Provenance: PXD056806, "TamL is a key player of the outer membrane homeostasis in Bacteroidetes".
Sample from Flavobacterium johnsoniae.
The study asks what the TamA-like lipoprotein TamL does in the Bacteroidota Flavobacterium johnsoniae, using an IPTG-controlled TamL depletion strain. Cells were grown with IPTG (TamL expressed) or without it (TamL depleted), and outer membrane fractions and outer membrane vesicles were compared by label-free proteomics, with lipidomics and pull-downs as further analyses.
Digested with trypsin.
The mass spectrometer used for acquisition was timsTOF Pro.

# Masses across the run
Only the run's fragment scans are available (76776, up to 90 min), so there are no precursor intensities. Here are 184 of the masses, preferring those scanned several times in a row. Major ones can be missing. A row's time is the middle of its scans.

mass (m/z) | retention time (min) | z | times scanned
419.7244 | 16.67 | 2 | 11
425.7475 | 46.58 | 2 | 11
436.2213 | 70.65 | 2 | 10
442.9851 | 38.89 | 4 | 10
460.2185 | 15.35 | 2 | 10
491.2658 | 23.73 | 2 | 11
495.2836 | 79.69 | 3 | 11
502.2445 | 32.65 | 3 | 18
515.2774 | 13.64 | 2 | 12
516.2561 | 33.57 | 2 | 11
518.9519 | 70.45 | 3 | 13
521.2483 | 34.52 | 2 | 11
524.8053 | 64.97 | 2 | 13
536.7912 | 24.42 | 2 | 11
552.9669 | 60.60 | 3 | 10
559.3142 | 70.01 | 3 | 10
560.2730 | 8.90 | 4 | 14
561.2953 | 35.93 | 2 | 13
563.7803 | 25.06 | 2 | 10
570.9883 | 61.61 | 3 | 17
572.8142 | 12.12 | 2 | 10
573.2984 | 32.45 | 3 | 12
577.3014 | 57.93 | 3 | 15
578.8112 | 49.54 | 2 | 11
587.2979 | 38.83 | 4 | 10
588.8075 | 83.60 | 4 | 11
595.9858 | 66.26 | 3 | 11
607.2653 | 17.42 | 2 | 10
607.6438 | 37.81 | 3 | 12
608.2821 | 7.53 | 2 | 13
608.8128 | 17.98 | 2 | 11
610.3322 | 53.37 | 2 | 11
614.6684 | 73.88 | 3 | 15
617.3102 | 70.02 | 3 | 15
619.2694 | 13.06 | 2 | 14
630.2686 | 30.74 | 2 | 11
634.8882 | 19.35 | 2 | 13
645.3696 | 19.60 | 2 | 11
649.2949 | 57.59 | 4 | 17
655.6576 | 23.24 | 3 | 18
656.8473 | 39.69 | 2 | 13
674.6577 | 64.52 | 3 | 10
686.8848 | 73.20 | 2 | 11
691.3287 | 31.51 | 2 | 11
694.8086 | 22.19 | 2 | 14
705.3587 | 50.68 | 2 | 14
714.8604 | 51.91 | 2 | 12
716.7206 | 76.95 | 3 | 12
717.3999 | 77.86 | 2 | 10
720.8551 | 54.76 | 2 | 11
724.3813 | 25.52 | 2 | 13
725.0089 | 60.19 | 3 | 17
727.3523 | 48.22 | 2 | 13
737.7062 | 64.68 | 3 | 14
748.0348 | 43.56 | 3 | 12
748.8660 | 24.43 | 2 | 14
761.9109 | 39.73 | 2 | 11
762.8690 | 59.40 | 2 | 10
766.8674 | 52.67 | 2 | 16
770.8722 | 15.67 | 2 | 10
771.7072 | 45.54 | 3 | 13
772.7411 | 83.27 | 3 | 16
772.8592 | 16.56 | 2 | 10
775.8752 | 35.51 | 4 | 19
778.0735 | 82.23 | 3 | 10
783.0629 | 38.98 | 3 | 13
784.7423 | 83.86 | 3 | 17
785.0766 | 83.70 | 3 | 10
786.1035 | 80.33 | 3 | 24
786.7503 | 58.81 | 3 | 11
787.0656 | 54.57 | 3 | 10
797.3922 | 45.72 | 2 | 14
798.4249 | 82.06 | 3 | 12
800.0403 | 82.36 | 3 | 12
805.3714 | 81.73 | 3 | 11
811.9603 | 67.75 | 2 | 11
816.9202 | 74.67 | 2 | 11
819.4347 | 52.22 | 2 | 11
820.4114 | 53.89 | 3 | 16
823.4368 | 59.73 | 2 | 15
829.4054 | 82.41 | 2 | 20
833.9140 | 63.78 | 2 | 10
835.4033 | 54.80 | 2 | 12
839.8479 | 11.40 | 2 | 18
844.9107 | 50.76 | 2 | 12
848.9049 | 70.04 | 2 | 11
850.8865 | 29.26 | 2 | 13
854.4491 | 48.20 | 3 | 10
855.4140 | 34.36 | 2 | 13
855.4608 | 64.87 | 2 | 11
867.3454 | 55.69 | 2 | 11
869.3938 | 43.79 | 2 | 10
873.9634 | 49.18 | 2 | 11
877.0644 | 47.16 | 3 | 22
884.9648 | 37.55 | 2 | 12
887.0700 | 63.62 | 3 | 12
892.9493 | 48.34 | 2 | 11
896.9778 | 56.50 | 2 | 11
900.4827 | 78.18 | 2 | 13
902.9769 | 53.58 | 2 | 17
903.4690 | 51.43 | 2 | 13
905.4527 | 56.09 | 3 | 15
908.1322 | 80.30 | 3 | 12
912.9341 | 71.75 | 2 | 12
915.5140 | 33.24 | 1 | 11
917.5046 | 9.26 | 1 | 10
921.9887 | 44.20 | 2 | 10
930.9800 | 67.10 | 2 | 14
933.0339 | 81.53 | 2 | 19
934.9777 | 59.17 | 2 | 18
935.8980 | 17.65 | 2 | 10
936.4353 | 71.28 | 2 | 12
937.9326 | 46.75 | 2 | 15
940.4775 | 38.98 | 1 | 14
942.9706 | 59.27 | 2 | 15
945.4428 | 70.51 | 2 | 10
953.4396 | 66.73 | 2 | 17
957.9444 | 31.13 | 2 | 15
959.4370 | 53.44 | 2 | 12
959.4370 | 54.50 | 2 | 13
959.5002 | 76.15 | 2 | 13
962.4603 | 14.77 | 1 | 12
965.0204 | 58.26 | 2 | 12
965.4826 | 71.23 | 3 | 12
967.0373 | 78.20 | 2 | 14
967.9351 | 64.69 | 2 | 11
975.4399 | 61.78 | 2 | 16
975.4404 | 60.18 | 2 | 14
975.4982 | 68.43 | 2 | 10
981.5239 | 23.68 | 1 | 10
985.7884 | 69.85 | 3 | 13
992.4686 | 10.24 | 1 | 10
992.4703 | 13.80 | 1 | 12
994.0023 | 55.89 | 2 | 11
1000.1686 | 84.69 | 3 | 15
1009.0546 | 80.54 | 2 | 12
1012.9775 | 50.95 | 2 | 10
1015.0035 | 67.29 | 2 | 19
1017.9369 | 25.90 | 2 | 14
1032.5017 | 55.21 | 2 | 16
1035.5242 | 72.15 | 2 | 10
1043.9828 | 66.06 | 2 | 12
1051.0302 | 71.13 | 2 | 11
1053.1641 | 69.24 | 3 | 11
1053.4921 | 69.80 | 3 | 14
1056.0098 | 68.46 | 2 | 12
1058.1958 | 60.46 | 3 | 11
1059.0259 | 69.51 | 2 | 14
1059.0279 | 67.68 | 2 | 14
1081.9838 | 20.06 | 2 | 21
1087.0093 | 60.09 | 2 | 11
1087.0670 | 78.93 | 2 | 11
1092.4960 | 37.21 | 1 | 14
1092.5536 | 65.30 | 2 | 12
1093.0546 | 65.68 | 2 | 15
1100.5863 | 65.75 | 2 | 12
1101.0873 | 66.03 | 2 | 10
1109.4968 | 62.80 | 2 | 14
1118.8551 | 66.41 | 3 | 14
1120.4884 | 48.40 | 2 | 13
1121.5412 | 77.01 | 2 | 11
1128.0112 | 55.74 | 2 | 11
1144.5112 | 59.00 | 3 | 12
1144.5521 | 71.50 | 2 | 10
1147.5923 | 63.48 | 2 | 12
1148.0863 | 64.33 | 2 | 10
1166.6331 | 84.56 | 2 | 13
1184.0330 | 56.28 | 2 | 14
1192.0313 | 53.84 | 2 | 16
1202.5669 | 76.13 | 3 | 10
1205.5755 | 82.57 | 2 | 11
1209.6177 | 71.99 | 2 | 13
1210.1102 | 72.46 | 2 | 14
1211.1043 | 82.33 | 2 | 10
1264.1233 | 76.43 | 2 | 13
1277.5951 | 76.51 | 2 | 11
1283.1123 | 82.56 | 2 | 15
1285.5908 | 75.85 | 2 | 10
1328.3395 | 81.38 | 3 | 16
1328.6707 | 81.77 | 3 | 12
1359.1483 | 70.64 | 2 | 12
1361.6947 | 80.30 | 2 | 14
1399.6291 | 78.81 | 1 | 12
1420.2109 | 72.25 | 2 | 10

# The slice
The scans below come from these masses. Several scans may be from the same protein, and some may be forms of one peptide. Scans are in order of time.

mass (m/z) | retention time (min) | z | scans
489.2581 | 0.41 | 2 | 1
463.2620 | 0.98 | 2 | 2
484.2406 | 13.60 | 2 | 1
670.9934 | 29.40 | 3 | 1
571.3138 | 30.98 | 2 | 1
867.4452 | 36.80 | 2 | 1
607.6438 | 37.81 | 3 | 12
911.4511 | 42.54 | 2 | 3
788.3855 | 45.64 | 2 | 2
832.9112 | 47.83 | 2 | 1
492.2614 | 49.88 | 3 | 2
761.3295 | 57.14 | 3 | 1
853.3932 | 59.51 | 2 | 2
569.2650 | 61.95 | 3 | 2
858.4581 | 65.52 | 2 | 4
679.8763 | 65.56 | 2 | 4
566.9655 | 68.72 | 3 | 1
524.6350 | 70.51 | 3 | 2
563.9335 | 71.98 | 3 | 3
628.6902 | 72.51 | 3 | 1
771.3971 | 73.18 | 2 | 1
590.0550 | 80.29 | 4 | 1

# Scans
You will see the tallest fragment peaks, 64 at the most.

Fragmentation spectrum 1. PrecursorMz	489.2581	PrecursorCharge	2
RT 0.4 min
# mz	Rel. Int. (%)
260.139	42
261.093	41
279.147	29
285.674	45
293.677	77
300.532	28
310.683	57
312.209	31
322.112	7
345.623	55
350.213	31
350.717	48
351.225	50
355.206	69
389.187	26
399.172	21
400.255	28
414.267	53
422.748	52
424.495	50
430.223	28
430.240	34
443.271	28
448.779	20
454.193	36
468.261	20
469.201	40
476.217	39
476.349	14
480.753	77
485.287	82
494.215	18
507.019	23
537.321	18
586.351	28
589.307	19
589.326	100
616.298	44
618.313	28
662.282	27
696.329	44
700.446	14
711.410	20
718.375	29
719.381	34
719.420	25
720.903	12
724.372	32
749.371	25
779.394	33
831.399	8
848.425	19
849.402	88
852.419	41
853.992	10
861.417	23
Rank 1: KMENINTK (95%)
Assigned peaks:
  589.326 y5
  718.375 y6
  849.402 y7
  260.139 b2
  389.187 b3
  616.298 b5
  831.399 b7
  480.753 precursor-NH3++

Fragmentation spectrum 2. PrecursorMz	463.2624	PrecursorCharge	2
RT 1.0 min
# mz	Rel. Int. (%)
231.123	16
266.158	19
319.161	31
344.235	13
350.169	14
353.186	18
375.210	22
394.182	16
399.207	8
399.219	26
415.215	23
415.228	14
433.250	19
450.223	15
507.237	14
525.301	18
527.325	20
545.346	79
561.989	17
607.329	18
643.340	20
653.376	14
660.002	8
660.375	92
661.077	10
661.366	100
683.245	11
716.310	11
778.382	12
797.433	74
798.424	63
Rank 1: KHDLTGVR (90%)
Assigned peaks:
  545.346 y5
  660.375 y6
  797.433 y7
  399.219 y7++
  266.158 b2
  415.228 y4-NH3
  527.325 y5-H2O
  643.340 y6-NH3

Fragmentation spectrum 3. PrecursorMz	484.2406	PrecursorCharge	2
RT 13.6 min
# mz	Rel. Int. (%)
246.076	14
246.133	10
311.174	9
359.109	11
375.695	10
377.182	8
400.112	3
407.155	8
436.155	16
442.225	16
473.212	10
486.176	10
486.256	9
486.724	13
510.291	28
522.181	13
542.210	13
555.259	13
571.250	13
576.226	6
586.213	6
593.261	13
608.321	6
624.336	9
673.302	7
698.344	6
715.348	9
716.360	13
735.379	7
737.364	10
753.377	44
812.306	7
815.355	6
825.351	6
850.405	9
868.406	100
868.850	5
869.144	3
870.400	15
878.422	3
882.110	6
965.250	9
Rank 1: VDENYVTK (99%)
Assigned peaks:
  510.291 y4
  624.336 y5
  753.377 y6
  868.406 y7
  735.379 y6-H2O
  850.405 y7-H2O
  377.182 internal-NYV
  407.155 internal-ENY
  522.181 internal-DENY

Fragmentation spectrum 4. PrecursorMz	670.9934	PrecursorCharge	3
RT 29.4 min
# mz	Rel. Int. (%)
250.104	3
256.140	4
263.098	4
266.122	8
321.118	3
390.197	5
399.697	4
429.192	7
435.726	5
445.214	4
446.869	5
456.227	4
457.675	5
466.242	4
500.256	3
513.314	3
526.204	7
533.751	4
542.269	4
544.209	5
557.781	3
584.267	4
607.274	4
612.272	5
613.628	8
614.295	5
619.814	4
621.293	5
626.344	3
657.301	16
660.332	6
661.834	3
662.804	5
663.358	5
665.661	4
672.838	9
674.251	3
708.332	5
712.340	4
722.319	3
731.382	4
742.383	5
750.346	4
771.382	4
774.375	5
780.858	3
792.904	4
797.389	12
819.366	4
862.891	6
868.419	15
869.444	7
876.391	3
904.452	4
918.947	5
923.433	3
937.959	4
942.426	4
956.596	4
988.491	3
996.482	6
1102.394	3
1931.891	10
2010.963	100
Rank 1: HQYDIIGTSQAGDHNNIK (99%)
Assigned peaks:
  797.389 y7
  868.419 y8
  996.482 y9
  542.269 y10++
  621.293 y12++
  266.122 b2
  429.192 b3
  544.209 b4
  657.301 b5
  819.366 b15++
  876.391 b16++
  390.197 y7-H2O++
  533.751 y10-NH3++
  584.267 y11-NH3++
  526.204 b4-H2O
  2010.963 precursor

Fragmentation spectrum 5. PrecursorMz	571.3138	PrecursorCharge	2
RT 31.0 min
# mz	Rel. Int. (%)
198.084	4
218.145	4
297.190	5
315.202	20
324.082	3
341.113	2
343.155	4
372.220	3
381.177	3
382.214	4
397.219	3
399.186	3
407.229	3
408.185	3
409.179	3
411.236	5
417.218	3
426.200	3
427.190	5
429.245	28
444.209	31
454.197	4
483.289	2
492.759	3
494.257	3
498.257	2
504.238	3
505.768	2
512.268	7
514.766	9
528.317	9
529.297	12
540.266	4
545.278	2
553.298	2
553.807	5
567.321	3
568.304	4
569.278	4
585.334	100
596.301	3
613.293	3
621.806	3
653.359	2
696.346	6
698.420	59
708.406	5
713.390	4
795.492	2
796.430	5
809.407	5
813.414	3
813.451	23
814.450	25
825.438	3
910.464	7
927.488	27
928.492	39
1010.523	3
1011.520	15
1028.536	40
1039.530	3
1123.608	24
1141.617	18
Rank 1: LTNDLGVNPAK (99%)
Assigned peaks:
  315.202 y3
  429.245 y4
  528.317 y5
  585.334 y6
  698.420 y7
  813.451 y8
  407.229 y8++
  927.488 y9
  1028.536 y10
  514.766 y10++
  444.209 b4
  713.390 b7
  297.190 y3-H2O
  411.236 y4-H2O
  568.304 y6-NH3
  796.430 y8-NH3
  910.464 y9-NH3
  1010.523 y10-H2O
  1011.520 y10-NH3
  505.768 y10-H2O++
  426.200 b4-H2O
  540.266 b5-NH3
  596.301 b6-H2O
  809.407 b8-H2O
  1141.617 precursor

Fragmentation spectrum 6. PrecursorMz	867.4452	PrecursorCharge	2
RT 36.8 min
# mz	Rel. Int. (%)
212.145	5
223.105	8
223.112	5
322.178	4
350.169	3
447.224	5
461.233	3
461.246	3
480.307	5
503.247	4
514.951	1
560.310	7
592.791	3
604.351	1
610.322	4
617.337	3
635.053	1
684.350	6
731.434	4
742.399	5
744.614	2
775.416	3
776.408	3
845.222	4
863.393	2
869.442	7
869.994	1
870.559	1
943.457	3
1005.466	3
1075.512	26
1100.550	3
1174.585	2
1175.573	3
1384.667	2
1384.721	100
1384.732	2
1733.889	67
Rank 1: SYVPLVANDSAENKAR (90%)
Assigned peaks:
  617.337 y5
  775.416 y7
  1075.512 y10
  1174.585 y11
  1384.721 y13
  742.399 y14++
  350.169 b3
  447.224 b4
  560.310 b5
  684.350 y13-NH3++
  223.105 a2
  322.178 a3
  1733.889 precursor
  610.322 internal-PLVAND

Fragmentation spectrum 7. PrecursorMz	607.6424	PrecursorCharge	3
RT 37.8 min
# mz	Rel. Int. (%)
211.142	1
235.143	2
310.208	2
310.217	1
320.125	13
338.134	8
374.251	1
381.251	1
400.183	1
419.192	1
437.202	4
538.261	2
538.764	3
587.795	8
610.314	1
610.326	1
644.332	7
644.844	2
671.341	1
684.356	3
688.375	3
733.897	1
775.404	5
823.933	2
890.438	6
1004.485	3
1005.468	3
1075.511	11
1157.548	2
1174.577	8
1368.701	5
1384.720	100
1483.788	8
Relative to scan 6, the neutral mass is about 87.03 Da heavier. The peaks in common include that scan's y7, y10, y11 and y13. Shifted by that mass: that scan's b3 to 437.202 (b4 here).
Rank 1: SSYVPLVANDSAENKAR (99%)
Assigned peaks:
  374.251 y3
  688.375 y6
  775.404 y7
  890.438 y8
  1004.485 y9
  1075.511 y10
  538.261 y10++
  1174.577 y11
  587.795 y11++
  644.332 y12++
  1384.720 y13
  1483.788 y14
  823.933 y15++
  338.134 b3
  437.202 b4
  671.341 y6-NH3
  1157.548 y11-NH3
  684.356 y13-NH3++
  320.125 b3-H2O
  419.192 b4-H2O
  381.251 internal-PLVA
  400.183 internal-VAND
  538.764 y10++ isotope

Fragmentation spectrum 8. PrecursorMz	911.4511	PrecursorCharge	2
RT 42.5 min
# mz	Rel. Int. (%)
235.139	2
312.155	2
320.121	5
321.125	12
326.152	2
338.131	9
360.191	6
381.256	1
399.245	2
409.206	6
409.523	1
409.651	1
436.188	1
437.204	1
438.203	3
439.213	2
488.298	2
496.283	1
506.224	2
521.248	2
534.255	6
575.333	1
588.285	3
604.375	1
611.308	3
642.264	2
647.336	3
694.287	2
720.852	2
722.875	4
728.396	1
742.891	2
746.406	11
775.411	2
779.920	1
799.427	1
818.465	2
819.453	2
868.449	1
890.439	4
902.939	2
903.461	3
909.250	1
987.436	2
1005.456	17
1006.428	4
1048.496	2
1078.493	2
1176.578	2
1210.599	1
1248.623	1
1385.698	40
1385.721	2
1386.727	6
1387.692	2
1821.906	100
Relative to scan 7, the neutral mass is about 0.98 Da heavier. The peaks in common include scan 7's b3, b4, y7 and y8. Shifted by that mass, divided by the ion's charge: scan 7's y9 to 1005.456, y11++ to 588.285, y13 to 1385.698.
Rank 1: SSYVPLVAN[+0.9840]DSAENKAR (99%)
Assigned peaks:
  488.298 y4
  775.411 y7
  890.439 y8
  1005.456 y9
  588.285 y11++
  1385.698 y13
  742.891 y14++
  338.131 b3
  437.204 b4
  534.255 b5
  647.336 b6
  746.406 b7
  987.436 y9-H2O
  320.121 b3-H2O
  728.396 b7-H2O
  799.427 b8-H2O
  409.206 a4
  902.939 precursor-NH3++
  360.191 internal-YVP

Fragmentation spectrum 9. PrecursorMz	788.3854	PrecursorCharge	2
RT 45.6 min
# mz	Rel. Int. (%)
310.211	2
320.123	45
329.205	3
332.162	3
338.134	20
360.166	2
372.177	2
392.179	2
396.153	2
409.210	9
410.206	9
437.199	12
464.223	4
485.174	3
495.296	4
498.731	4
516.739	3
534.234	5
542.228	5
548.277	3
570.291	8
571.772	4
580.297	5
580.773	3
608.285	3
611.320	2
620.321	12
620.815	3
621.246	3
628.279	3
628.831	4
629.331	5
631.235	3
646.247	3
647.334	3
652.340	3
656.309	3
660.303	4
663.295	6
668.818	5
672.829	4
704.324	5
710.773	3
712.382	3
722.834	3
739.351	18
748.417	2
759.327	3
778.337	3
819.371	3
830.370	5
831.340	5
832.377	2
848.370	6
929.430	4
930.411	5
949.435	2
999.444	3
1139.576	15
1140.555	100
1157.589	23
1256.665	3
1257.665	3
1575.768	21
Rank 1: not identified

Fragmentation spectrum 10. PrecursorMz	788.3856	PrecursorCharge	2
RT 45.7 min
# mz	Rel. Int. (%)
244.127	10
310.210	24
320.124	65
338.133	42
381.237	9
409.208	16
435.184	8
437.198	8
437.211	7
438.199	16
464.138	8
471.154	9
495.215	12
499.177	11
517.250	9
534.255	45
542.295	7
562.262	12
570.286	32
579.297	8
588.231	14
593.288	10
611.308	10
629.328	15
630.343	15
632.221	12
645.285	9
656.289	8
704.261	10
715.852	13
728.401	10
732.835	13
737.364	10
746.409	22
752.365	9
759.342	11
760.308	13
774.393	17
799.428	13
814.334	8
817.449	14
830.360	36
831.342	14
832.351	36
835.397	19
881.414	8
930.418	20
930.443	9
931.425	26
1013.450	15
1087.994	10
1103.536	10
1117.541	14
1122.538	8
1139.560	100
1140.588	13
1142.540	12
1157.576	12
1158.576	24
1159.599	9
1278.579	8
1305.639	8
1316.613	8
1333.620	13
Rank 1: SSYVPLVANDS[-18.0106]AENK (15%); alternatively SSYVPLVAND[-18.0106]SAENK (10%); alternatively SSYVPLVANDSAE[-18.0106]NK (10%)
Localization is not certain.
Assigned peaks (best match):
  645.285 y6
  759.342 y7
  830.360 y8
  1139.560 y11
  570.286 y11++
  338.133 b3
  437.198 b4
  534.255 b5
  746.409 b7
  817.449 b8
  244.127 y2-NH3
  1122.538 y11-NH3
  611.308 y12-NH3++
  320.124 b3-H2O
  629.328 b6-H2O
  728.401 b7-H2O
  799.428 b8-H2O
  409.208 a4
  310.210 internal-VPL

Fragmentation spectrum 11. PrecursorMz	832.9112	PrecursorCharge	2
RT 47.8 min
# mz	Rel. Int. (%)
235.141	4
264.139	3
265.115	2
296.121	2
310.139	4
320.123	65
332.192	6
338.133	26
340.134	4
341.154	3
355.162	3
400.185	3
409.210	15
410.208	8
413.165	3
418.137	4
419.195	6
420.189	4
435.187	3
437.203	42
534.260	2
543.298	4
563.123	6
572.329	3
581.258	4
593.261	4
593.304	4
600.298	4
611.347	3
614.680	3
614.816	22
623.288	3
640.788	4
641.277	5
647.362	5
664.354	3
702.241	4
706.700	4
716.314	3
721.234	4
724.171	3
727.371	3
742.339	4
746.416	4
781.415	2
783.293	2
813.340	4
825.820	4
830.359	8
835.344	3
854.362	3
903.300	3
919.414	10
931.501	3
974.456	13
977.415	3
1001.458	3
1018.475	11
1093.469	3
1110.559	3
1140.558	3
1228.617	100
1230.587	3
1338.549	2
Compared with scan 7, this peptide measures about 156.10 Da lighter. The peaks in common include that scan's b3 and b4. Moved by the same mass: that scan's y10 to 919.414 (y9 here), y11 to 1018.475 (y10 here), y13 to 1228.617 (y12 here).
Rank 1: SSYVPLVANDSAENKA (90%)
Assigned peaks:
  332.192 y3
  919.414 y9
  1018.475 y10
  1228.617 y12
  614.816 y12++
  664.354 y13++
  338.133 b3
  437.203 b4
  534.260 b5
  746.416 b7
  931.501 b9
  716.314 y7-H2O
  830.359 y8-H2O
  1001.458 y10-NH3
  320.123 b3-H2O
  419.195 b4-H2O
  310.139 a3
  409.210 a4
  400.185 internal-VAND

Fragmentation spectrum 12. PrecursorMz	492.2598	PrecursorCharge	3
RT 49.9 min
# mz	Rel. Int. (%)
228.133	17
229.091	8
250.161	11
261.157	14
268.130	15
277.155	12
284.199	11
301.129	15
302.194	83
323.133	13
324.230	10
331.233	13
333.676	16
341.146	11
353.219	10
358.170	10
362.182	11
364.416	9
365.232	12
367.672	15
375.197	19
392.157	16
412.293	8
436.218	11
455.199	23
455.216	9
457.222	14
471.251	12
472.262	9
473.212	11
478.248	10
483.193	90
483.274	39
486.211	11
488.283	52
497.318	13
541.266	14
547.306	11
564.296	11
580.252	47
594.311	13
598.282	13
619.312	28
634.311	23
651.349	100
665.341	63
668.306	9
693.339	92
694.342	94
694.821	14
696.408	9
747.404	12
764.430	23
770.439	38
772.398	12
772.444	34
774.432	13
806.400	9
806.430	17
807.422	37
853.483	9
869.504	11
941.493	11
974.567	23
Rank 1: EAYHPILYLNNK (99%)
Assigned peaks:
  261.157 y2
  375.197 y3
  488.283 y4
  651.349 y5
  764.430 y6
  974.567 y8
  358.170 y3-NH3
  471.251 y4-NH3
  634.311 y5-NH3
  747.404 y6-NH3
  483.193 b4-H2O
  580.252 b5-H2O
  693.339 b6-H2O
  806.430 b7-H2O
  324.230 internal-PIL

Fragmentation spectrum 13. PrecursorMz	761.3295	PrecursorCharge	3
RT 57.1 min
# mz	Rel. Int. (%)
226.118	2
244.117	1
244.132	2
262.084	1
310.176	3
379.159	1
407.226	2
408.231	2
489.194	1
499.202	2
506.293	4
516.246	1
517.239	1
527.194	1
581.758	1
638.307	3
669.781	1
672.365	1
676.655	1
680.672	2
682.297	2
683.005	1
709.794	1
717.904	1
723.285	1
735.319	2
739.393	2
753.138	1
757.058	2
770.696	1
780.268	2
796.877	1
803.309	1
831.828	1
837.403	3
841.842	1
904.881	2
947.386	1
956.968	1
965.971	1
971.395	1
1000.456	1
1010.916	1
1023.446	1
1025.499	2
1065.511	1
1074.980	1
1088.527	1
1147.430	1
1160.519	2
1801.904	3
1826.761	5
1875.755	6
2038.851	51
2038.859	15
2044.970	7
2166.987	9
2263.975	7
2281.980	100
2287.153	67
Rank 1: DKPDFEC[+57.0215]MVEGHTDDVPYK (99%)
Assigned peaks:
  310.176 y2
  407.226 y3
  506.293 y4
  837.403 y7
  516.246 y9++
  1160.519 y10
  1826.761 y15
  971.395 y16++
  2038.851 y17
  2166.987 y18
  244.132 b2
  723.285 b12++
  1875.755 b16
  831.828 y14-NH3++
  904.881 y15-H2O++
  1010.916 y17-H2O++
  1074.980 y18-H2O++
  226.118 b2-H2O
  2281.980 precursor
  489.194 internal-PDFE
  780.268 internal-PDFEC[+57.0215]M

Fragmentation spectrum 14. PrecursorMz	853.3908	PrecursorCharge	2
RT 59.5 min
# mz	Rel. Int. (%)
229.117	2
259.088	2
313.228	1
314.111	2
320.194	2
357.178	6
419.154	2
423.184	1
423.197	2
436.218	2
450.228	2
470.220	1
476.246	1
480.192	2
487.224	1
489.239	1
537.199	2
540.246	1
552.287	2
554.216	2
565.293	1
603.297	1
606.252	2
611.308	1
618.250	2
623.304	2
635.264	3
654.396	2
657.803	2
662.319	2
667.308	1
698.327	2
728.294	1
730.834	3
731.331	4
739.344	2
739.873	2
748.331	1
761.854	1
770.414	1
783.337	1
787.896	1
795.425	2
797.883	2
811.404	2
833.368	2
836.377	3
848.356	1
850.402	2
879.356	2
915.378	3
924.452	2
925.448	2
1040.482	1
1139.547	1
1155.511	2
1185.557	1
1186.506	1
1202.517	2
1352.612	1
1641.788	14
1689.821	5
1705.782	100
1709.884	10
Rank 1: IDQFYDMIEKEM[+15.9949]K (90%)
Assigned peaks:
  423.197 y3
  924.452 y7
  739.344 y11++
  229.117 b2
  357.178 b3
  667.308 b5
  1155.511 b9
  662.319 y5-H2O
  730.834 y11-NH3++
  487.224 b4-NH3
  1705.782 precursor
  731.331 y11-NH3++ isotope
  925.448 y7 isotope

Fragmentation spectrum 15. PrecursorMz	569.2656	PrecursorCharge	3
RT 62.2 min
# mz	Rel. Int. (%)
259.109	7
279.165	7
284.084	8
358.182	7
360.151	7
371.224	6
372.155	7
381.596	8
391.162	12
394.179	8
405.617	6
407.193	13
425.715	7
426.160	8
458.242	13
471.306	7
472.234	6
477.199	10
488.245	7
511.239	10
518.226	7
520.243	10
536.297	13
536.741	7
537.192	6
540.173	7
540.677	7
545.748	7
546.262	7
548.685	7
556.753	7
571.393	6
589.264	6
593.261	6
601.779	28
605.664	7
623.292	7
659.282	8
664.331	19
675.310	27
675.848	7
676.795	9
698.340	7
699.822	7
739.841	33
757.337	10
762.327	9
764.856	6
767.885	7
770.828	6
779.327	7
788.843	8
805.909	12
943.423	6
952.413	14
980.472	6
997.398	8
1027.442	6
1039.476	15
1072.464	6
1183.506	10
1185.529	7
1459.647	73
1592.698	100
Rank 1: IDQFYDM[+15.9949]IEKEMK (99%)
Assigned peaks:
  407.193 y3
  664.331 y5
  1039.476 y8
  520.243 y8++
  601.779 y9++
  675.310 y10++
  1592.698 y12
  488.245 y8-CH4SO++
  511.239 y8-H2O++
  1185.529 y9-NH3
  593.261 y9-NH3++
  1459.647 y11-H2O
  391.162 internal-DQF
  518.226 internal-EKEM

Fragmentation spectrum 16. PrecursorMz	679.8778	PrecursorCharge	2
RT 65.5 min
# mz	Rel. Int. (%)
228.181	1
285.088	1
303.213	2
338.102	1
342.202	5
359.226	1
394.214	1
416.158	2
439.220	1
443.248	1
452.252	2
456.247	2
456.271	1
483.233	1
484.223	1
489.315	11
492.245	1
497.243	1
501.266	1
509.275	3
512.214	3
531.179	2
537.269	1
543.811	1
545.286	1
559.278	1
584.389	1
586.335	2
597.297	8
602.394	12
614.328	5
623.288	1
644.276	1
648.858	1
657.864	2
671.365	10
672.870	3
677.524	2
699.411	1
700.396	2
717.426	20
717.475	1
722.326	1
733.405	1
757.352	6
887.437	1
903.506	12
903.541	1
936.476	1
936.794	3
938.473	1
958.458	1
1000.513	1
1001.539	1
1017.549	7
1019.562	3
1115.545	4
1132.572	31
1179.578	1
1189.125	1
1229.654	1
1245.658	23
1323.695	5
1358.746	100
Rank 1: ILDNWDLSVKR (99%)
Assigned peaks:
  303.213 y2
  489.315 y4
  602.394 y5
  717.426 y6
  903.506 y7
  452.252 y7++
  1017.549 y8
  509.275 y8++
  1132.572 y9
  1245.658 y10
  342.202 b3
  456.247 b4
  757.352 b6
  584.389 y5-H2O
  699.411 y6-H2O
  700.396 y6-NH3
  443.248 y7-H2O++
  1000.513 y8-NH3
  1115.545 y9-NH3
  614.328 y10-H2O++
  439.220 b4-NH3
  671.365 precursor-NH3++
  1358.746 precursor
  416.158 internal-DNW
  531.179 internal-DNWD

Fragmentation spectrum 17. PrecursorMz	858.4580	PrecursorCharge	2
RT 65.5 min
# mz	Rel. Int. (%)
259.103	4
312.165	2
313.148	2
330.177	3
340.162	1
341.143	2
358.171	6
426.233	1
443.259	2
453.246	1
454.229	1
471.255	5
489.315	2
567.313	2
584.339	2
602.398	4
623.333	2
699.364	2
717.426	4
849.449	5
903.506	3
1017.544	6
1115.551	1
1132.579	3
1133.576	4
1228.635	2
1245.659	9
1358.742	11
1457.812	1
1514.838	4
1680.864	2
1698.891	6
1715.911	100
Against scan 16, this peptide measures about 357.16 Da heavier. Shared peaks include scan 16's y4, y5, y6, y7, y8, y9 and y10. Shifted by that mass: that scan's b3 to 699.364 (b7 here).
Rank 1: SNGVILDNWDLSVKR (99%)
Assigned peaks:
  489.315 y4
  602.398 y5
  717.426 y6
  903.506 y7
  1017.544 y8
  1132.579 y9
  1245.659 y10
  623.333 y10++
  1358.742 y11
  1457.812 y12
  1514.838 y13
  259.103 b3
  358.171 b4
  471.255 b5
  584.339 b6
  699.364 b7
  1115.551 y9-NH3
  1228.635 y10-NH3
  340.162 b4-H2O
  341.143 b4-NH3
  453.246 b5-H2O
  454.229 b5-NH3
  567.313 b6-NH3
  330.177 a4
  443.259 a5
  849.449 precursor-H2O++
  1715.911 precursor
  1133.576 y9 isotope

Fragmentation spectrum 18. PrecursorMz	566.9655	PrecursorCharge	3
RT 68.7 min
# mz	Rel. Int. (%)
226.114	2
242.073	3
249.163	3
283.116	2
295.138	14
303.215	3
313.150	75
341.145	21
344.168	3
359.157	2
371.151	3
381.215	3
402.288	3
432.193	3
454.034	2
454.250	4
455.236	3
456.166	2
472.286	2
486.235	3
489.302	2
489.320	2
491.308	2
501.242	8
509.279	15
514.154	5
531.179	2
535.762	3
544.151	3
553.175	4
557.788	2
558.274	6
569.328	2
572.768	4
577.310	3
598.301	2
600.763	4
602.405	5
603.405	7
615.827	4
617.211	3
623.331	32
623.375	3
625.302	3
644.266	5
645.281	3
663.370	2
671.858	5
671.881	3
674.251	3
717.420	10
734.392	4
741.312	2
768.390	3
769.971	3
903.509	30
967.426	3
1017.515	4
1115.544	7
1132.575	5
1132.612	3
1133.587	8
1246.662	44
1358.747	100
Relative to scan 17, the neutral mass is about 17.03 Da lighter. Shared peaks include scan 17's y4, y5, y6, y7, y9, y10++ and y11. Shifted by that mass: scan 17's b3 to 242.073, b4 to 341.145.
Rank 1: SN[-17.0265]GVILDNWDLSVKR (70%)
Assigned peaks:
  303.215 y2
  402.288 y3
  489.320 y4
  602.405 y5
  717.420 y6
  903.509 y7
  509.279 y8++
  1132.575 y9
  623.331 y10++
  1358.747 y11
  242.073 b3
  341.145 b4
  472.286 y4-NH3
  1115.544 y9-NH3
  557.788 y9-H2O++
  558.274 y9-NH3++
  313.150 a4
  1133.587 y9 isotope

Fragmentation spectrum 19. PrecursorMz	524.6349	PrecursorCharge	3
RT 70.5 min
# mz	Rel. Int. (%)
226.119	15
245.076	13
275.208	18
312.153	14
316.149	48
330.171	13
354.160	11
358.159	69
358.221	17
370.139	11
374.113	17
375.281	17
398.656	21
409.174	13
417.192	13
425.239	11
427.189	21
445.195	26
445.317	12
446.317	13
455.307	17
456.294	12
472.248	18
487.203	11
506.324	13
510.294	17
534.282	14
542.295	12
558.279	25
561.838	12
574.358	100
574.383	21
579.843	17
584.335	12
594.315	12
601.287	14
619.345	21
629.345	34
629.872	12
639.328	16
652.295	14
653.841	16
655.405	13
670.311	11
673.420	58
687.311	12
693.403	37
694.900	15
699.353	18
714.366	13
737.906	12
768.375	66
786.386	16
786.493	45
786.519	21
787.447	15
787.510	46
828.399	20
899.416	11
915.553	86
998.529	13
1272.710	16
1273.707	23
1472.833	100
Rank 1: VSLDELELVEAVKK (99%)
Assigned peaks:
  275.208 y2
  445.317 y4
  574.358 y5
  673.420 y6
  786.519 y7
  915.553 y8
  1272.710 y11
  693.403 y12++
  1472.833 y13
  786.386 b7
  998.529 b9
  655.405 y6-H2O
  639.328 b6-H2O
  768.375 b7-H2O
  445.195 internal-SLDE
  487.203 internal-DELE
  1273.707 y11 isotope

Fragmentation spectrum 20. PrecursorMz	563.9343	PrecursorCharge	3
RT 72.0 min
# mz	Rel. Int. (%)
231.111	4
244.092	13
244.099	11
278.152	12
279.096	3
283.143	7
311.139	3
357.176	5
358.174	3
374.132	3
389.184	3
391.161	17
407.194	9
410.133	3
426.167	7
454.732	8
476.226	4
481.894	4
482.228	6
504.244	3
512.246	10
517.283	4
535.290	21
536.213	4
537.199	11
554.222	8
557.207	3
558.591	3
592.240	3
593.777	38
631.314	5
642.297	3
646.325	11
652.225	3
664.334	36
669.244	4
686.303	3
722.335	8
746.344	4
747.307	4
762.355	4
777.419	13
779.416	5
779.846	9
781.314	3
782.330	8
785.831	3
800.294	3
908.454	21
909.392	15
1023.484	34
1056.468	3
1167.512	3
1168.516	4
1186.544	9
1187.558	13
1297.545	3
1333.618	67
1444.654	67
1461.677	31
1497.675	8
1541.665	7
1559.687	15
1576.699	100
Compared with scan 15, this peptide measures about 15.99 Da lighter. The peaks in common include that scan's y3 and y5. Shifted by that mass, divided by the ion's charge: that scan's y8 to 1023.484, y8++ to 512.246, y9++ to 593.777, y12 to 1576.699.
Rank 1: IDQFYDMIEKEMK (99%)
Assigned peaks:
  278.152 y2
  407.194 y3
  535.290 y4
  664.334 y5
  777.419 y6
  908.454 y7
  454.732 y7++
  1023.484 y8
  512.246 y8++
  1186.544 y9
  593.777 y9++
  1333.618 y10
  1461.677 y11
  1576.699 y12
  357.176 b3
  504.244 b4
  782.330 b6
  642.297 b10++
  389.184 y3-H2O
  517.283 y4-H2O
  646.325 y5-H2O
  1444.654 y11-NH3
  722.335 y11-H2O++
  1559.687 y12-NH3
  779.846 y12-H2O++
  244.092 internal-DQ
  279.096 internal-YD
  283.143 internal-FY-CO
  311.139 internal-FY
  391.161 internal-DQF
  426.167 internal-FYD
  554.222 internal-DQFY
  557.207 internal-FYDM

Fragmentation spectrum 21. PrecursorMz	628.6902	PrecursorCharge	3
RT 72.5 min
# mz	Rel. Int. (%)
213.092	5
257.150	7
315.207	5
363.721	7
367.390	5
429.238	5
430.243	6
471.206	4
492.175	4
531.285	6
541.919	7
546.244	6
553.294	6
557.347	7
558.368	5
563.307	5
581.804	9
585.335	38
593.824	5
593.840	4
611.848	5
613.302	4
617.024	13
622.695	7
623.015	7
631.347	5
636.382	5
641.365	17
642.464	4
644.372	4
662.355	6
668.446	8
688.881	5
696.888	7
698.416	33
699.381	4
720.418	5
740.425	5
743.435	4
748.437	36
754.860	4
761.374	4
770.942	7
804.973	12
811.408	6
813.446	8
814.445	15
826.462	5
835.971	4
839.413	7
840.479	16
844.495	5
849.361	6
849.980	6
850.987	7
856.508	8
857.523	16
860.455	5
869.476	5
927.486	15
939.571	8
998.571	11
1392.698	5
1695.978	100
Relative to scan 5, the neutral mass is about 742.44 Da heavier. Shared peaks include scan 5's y3, y4, y6, y7, y8 and y9.
Rank 1: STSIVRVLTNDLGVNPAK (99%)
Assigned peaks:
  315.207 y3
  429.238 y4
  585.335 y6
  698.416 y7
  813.446 y8
  927.486 y9
  748.437 y14++
  804.973 y15++
  1695.978 y16
  644.372 b6
  743.435 b7
  593.824 b11++
  869.476 b17++
  611.848 y12-H2O++
  939.571 b9-H2O
  641.365 b12-H2O++
  622.695 precursor-H2O+++
  623.015 precursor-NH3+++

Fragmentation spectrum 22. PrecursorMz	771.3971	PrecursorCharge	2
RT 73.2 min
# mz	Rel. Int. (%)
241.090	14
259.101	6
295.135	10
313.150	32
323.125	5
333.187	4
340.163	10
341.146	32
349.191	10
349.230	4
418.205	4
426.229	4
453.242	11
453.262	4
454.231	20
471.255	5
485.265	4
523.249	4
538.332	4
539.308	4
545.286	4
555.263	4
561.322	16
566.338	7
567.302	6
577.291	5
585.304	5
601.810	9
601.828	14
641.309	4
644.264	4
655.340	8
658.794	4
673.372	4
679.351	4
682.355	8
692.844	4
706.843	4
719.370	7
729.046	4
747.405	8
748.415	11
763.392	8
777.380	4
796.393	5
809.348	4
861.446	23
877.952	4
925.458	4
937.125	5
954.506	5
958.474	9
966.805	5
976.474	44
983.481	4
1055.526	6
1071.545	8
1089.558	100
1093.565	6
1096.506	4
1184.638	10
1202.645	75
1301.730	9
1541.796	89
Rank 1: S[-18.0106]NGVILDNWDLSVK (85%)
Assigned peaks:
  561.322 y5
  747.405 y6
  861.446 y7
  976.474 y8
  1089.558 y9
  545.286 y9++
  1202.645 y10
  601.828 y10++
  1301.730 y11
  241.090 b3
  340.163 b4
  453.242 b5
  566.338 b6
  1096.506 b10
  958.474 y8-H2O
  1071.545 y9-H2O
  1184.638 y10-H2O
  777.380 b8-H2O
  538.332 a6
  1541.796 precursor

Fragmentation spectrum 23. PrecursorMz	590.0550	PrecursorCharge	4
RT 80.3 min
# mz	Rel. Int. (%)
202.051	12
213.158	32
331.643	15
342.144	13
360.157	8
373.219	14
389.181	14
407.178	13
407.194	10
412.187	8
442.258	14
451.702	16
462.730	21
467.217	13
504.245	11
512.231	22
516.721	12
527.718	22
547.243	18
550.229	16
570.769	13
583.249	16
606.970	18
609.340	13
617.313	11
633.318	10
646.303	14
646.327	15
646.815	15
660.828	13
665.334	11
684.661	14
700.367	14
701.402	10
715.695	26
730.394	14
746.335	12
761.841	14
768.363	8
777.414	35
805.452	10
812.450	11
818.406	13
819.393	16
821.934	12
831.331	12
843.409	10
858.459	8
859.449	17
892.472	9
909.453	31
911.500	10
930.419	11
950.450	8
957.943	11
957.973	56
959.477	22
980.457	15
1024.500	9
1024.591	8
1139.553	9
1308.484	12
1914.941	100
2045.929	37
Compared with scan 20, this peptide measures about 667.41 Da heavier. The peaks in common include scan 20's y3 and y6. Shifted by that mass: scan 20's b3 to 1024.591 (b9 here).
Rank 1: IVVMPKIDQFYDMIEKEMK (90%)
Assigned peaks:
  407.194 y3
  777.414 y6
  909.453 y14++
  1914.941 y15
  957.973 y15++
  715.695 y17+++
  213.158 b2
  1024.591 b9
  389.181 y3-H2O
  646.327 y5-H2O
  504.245 internal-IDQF

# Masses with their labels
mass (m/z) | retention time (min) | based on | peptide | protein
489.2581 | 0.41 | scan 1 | KMENINTK | DNA mismatch repair protein MutS2 (A0A1M5SPA9)
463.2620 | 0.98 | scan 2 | KHDLTGVR | VWFA domain-containing protein (A0A1M5S2Z8)
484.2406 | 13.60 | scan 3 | VDENYVTK | VWFA domain-containing protein (A0A1M5S2Z8)
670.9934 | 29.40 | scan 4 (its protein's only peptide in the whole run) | HQYDIIGTSQAGDHNNIK | Molybdopterin molybdenumtransferase (A0A1M5IMS2) (rests on one peptide)
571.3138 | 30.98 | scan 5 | LTNDLGVNPAK | Chemotaxis protein MotB (A0A1M5SNU0)
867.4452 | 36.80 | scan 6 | SYVPLVANDSAENKAR | Chemotaxis protein MotB (A0A1M5SNU0)
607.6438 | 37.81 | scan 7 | SSYVPLVANDSAENKAR | Chemotaxis protein MotB (A0A1M5SNU0)
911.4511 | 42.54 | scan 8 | SSYVPLVAN[+0.9840]DSAENKAR | Chemotaxis protein MotB (A0A1M5SNU0)
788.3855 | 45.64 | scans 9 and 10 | SSYVPLVANDS[-18.0106]AENK (only a guess) | Chemotaxis protein MotB (A0A1M5SNU0), if the peptide is right
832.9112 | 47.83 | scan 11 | SSYVPLVANDSAENKA | Chemotaxis protein MotB (A0A1M5SNU0)
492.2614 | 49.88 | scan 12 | EAYHPILYLNNK | DNA mismatch repair protein MutS2 (A0A1M5SPA9)
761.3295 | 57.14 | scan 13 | DKPDFEC[+57.0215]MVEGHTDDVPYK | Chemotaxis protein MotB (A0A1M5SNU0)
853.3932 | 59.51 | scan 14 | IDQFYDMIEKEM[+15.9949]K | Chemotaxis protein MotB (A0A1M5SNU0)
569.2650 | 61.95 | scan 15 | IDQFYDM[+15.9949]IEKEMK | Chemotaxis protein MotB (A0A1M5SNU0)
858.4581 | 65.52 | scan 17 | SNGVILDNWDLSVKR | Chemotaxis protein MotB (A0A1M5SNU0)
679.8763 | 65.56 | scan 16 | ILDNWDLSVKR | Chemotaxis protein MotB (A0A1M5SNU0)
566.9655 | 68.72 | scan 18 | SN[-17.0265]GVILDNWDLSVKR (uncertain) | Chemotaxis protein MotB (A0A1M5SNU0), if the peptide is right
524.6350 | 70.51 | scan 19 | VSLDELELVEAVKK | DNA mismatch repair protein MutS2 (A0A1M5SPA9)
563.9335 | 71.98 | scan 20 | IDQFYDMIEKEMK | Chemotaxis protein MotB (A0A1M5SNU0)
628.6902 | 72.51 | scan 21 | STSIVRVLTNDLGVNPAK | Chemotaxis protein MotB (A0A1M5SNU0)
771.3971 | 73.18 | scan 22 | S[-18.0106]NGVILDNWDLSVK | Chemotaxis protein MotB (A0A1M5SNU0)
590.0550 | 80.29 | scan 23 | IVVMPKIDQFYDMIEKEMK | Chemotaxis protein MotB (A0A1M5SNU0)

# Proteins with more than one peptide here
- Scans 1, 12 and 19: 3 peptides of DNA mismatch repair protein MutS2 (SAMN05444388_11072, A0A1M5SPA9). These scans cover residues 307-318, 560-567 and 708-721 of its 721 residues.
- Scans 2 and 3: 2 peptides of VWFA domain-containing protein (SAMN05444388_10998, A0A1M5S2Z8). These scans cover residues 199-206 and 272-279 of its 287 residues.
- Scans 5, 6, 7, 8, 11, 13, 14, 15, 16, 17, 20, 21, 22 and 23: 11 peptides of Chemotaxis protein MotB (SAMN05444388_11065, A0A1M5SNU0). These scans cover residues 175-226, 233-249 and 255-273 of its 277 residues. Scans 10 and 18 may belong here too.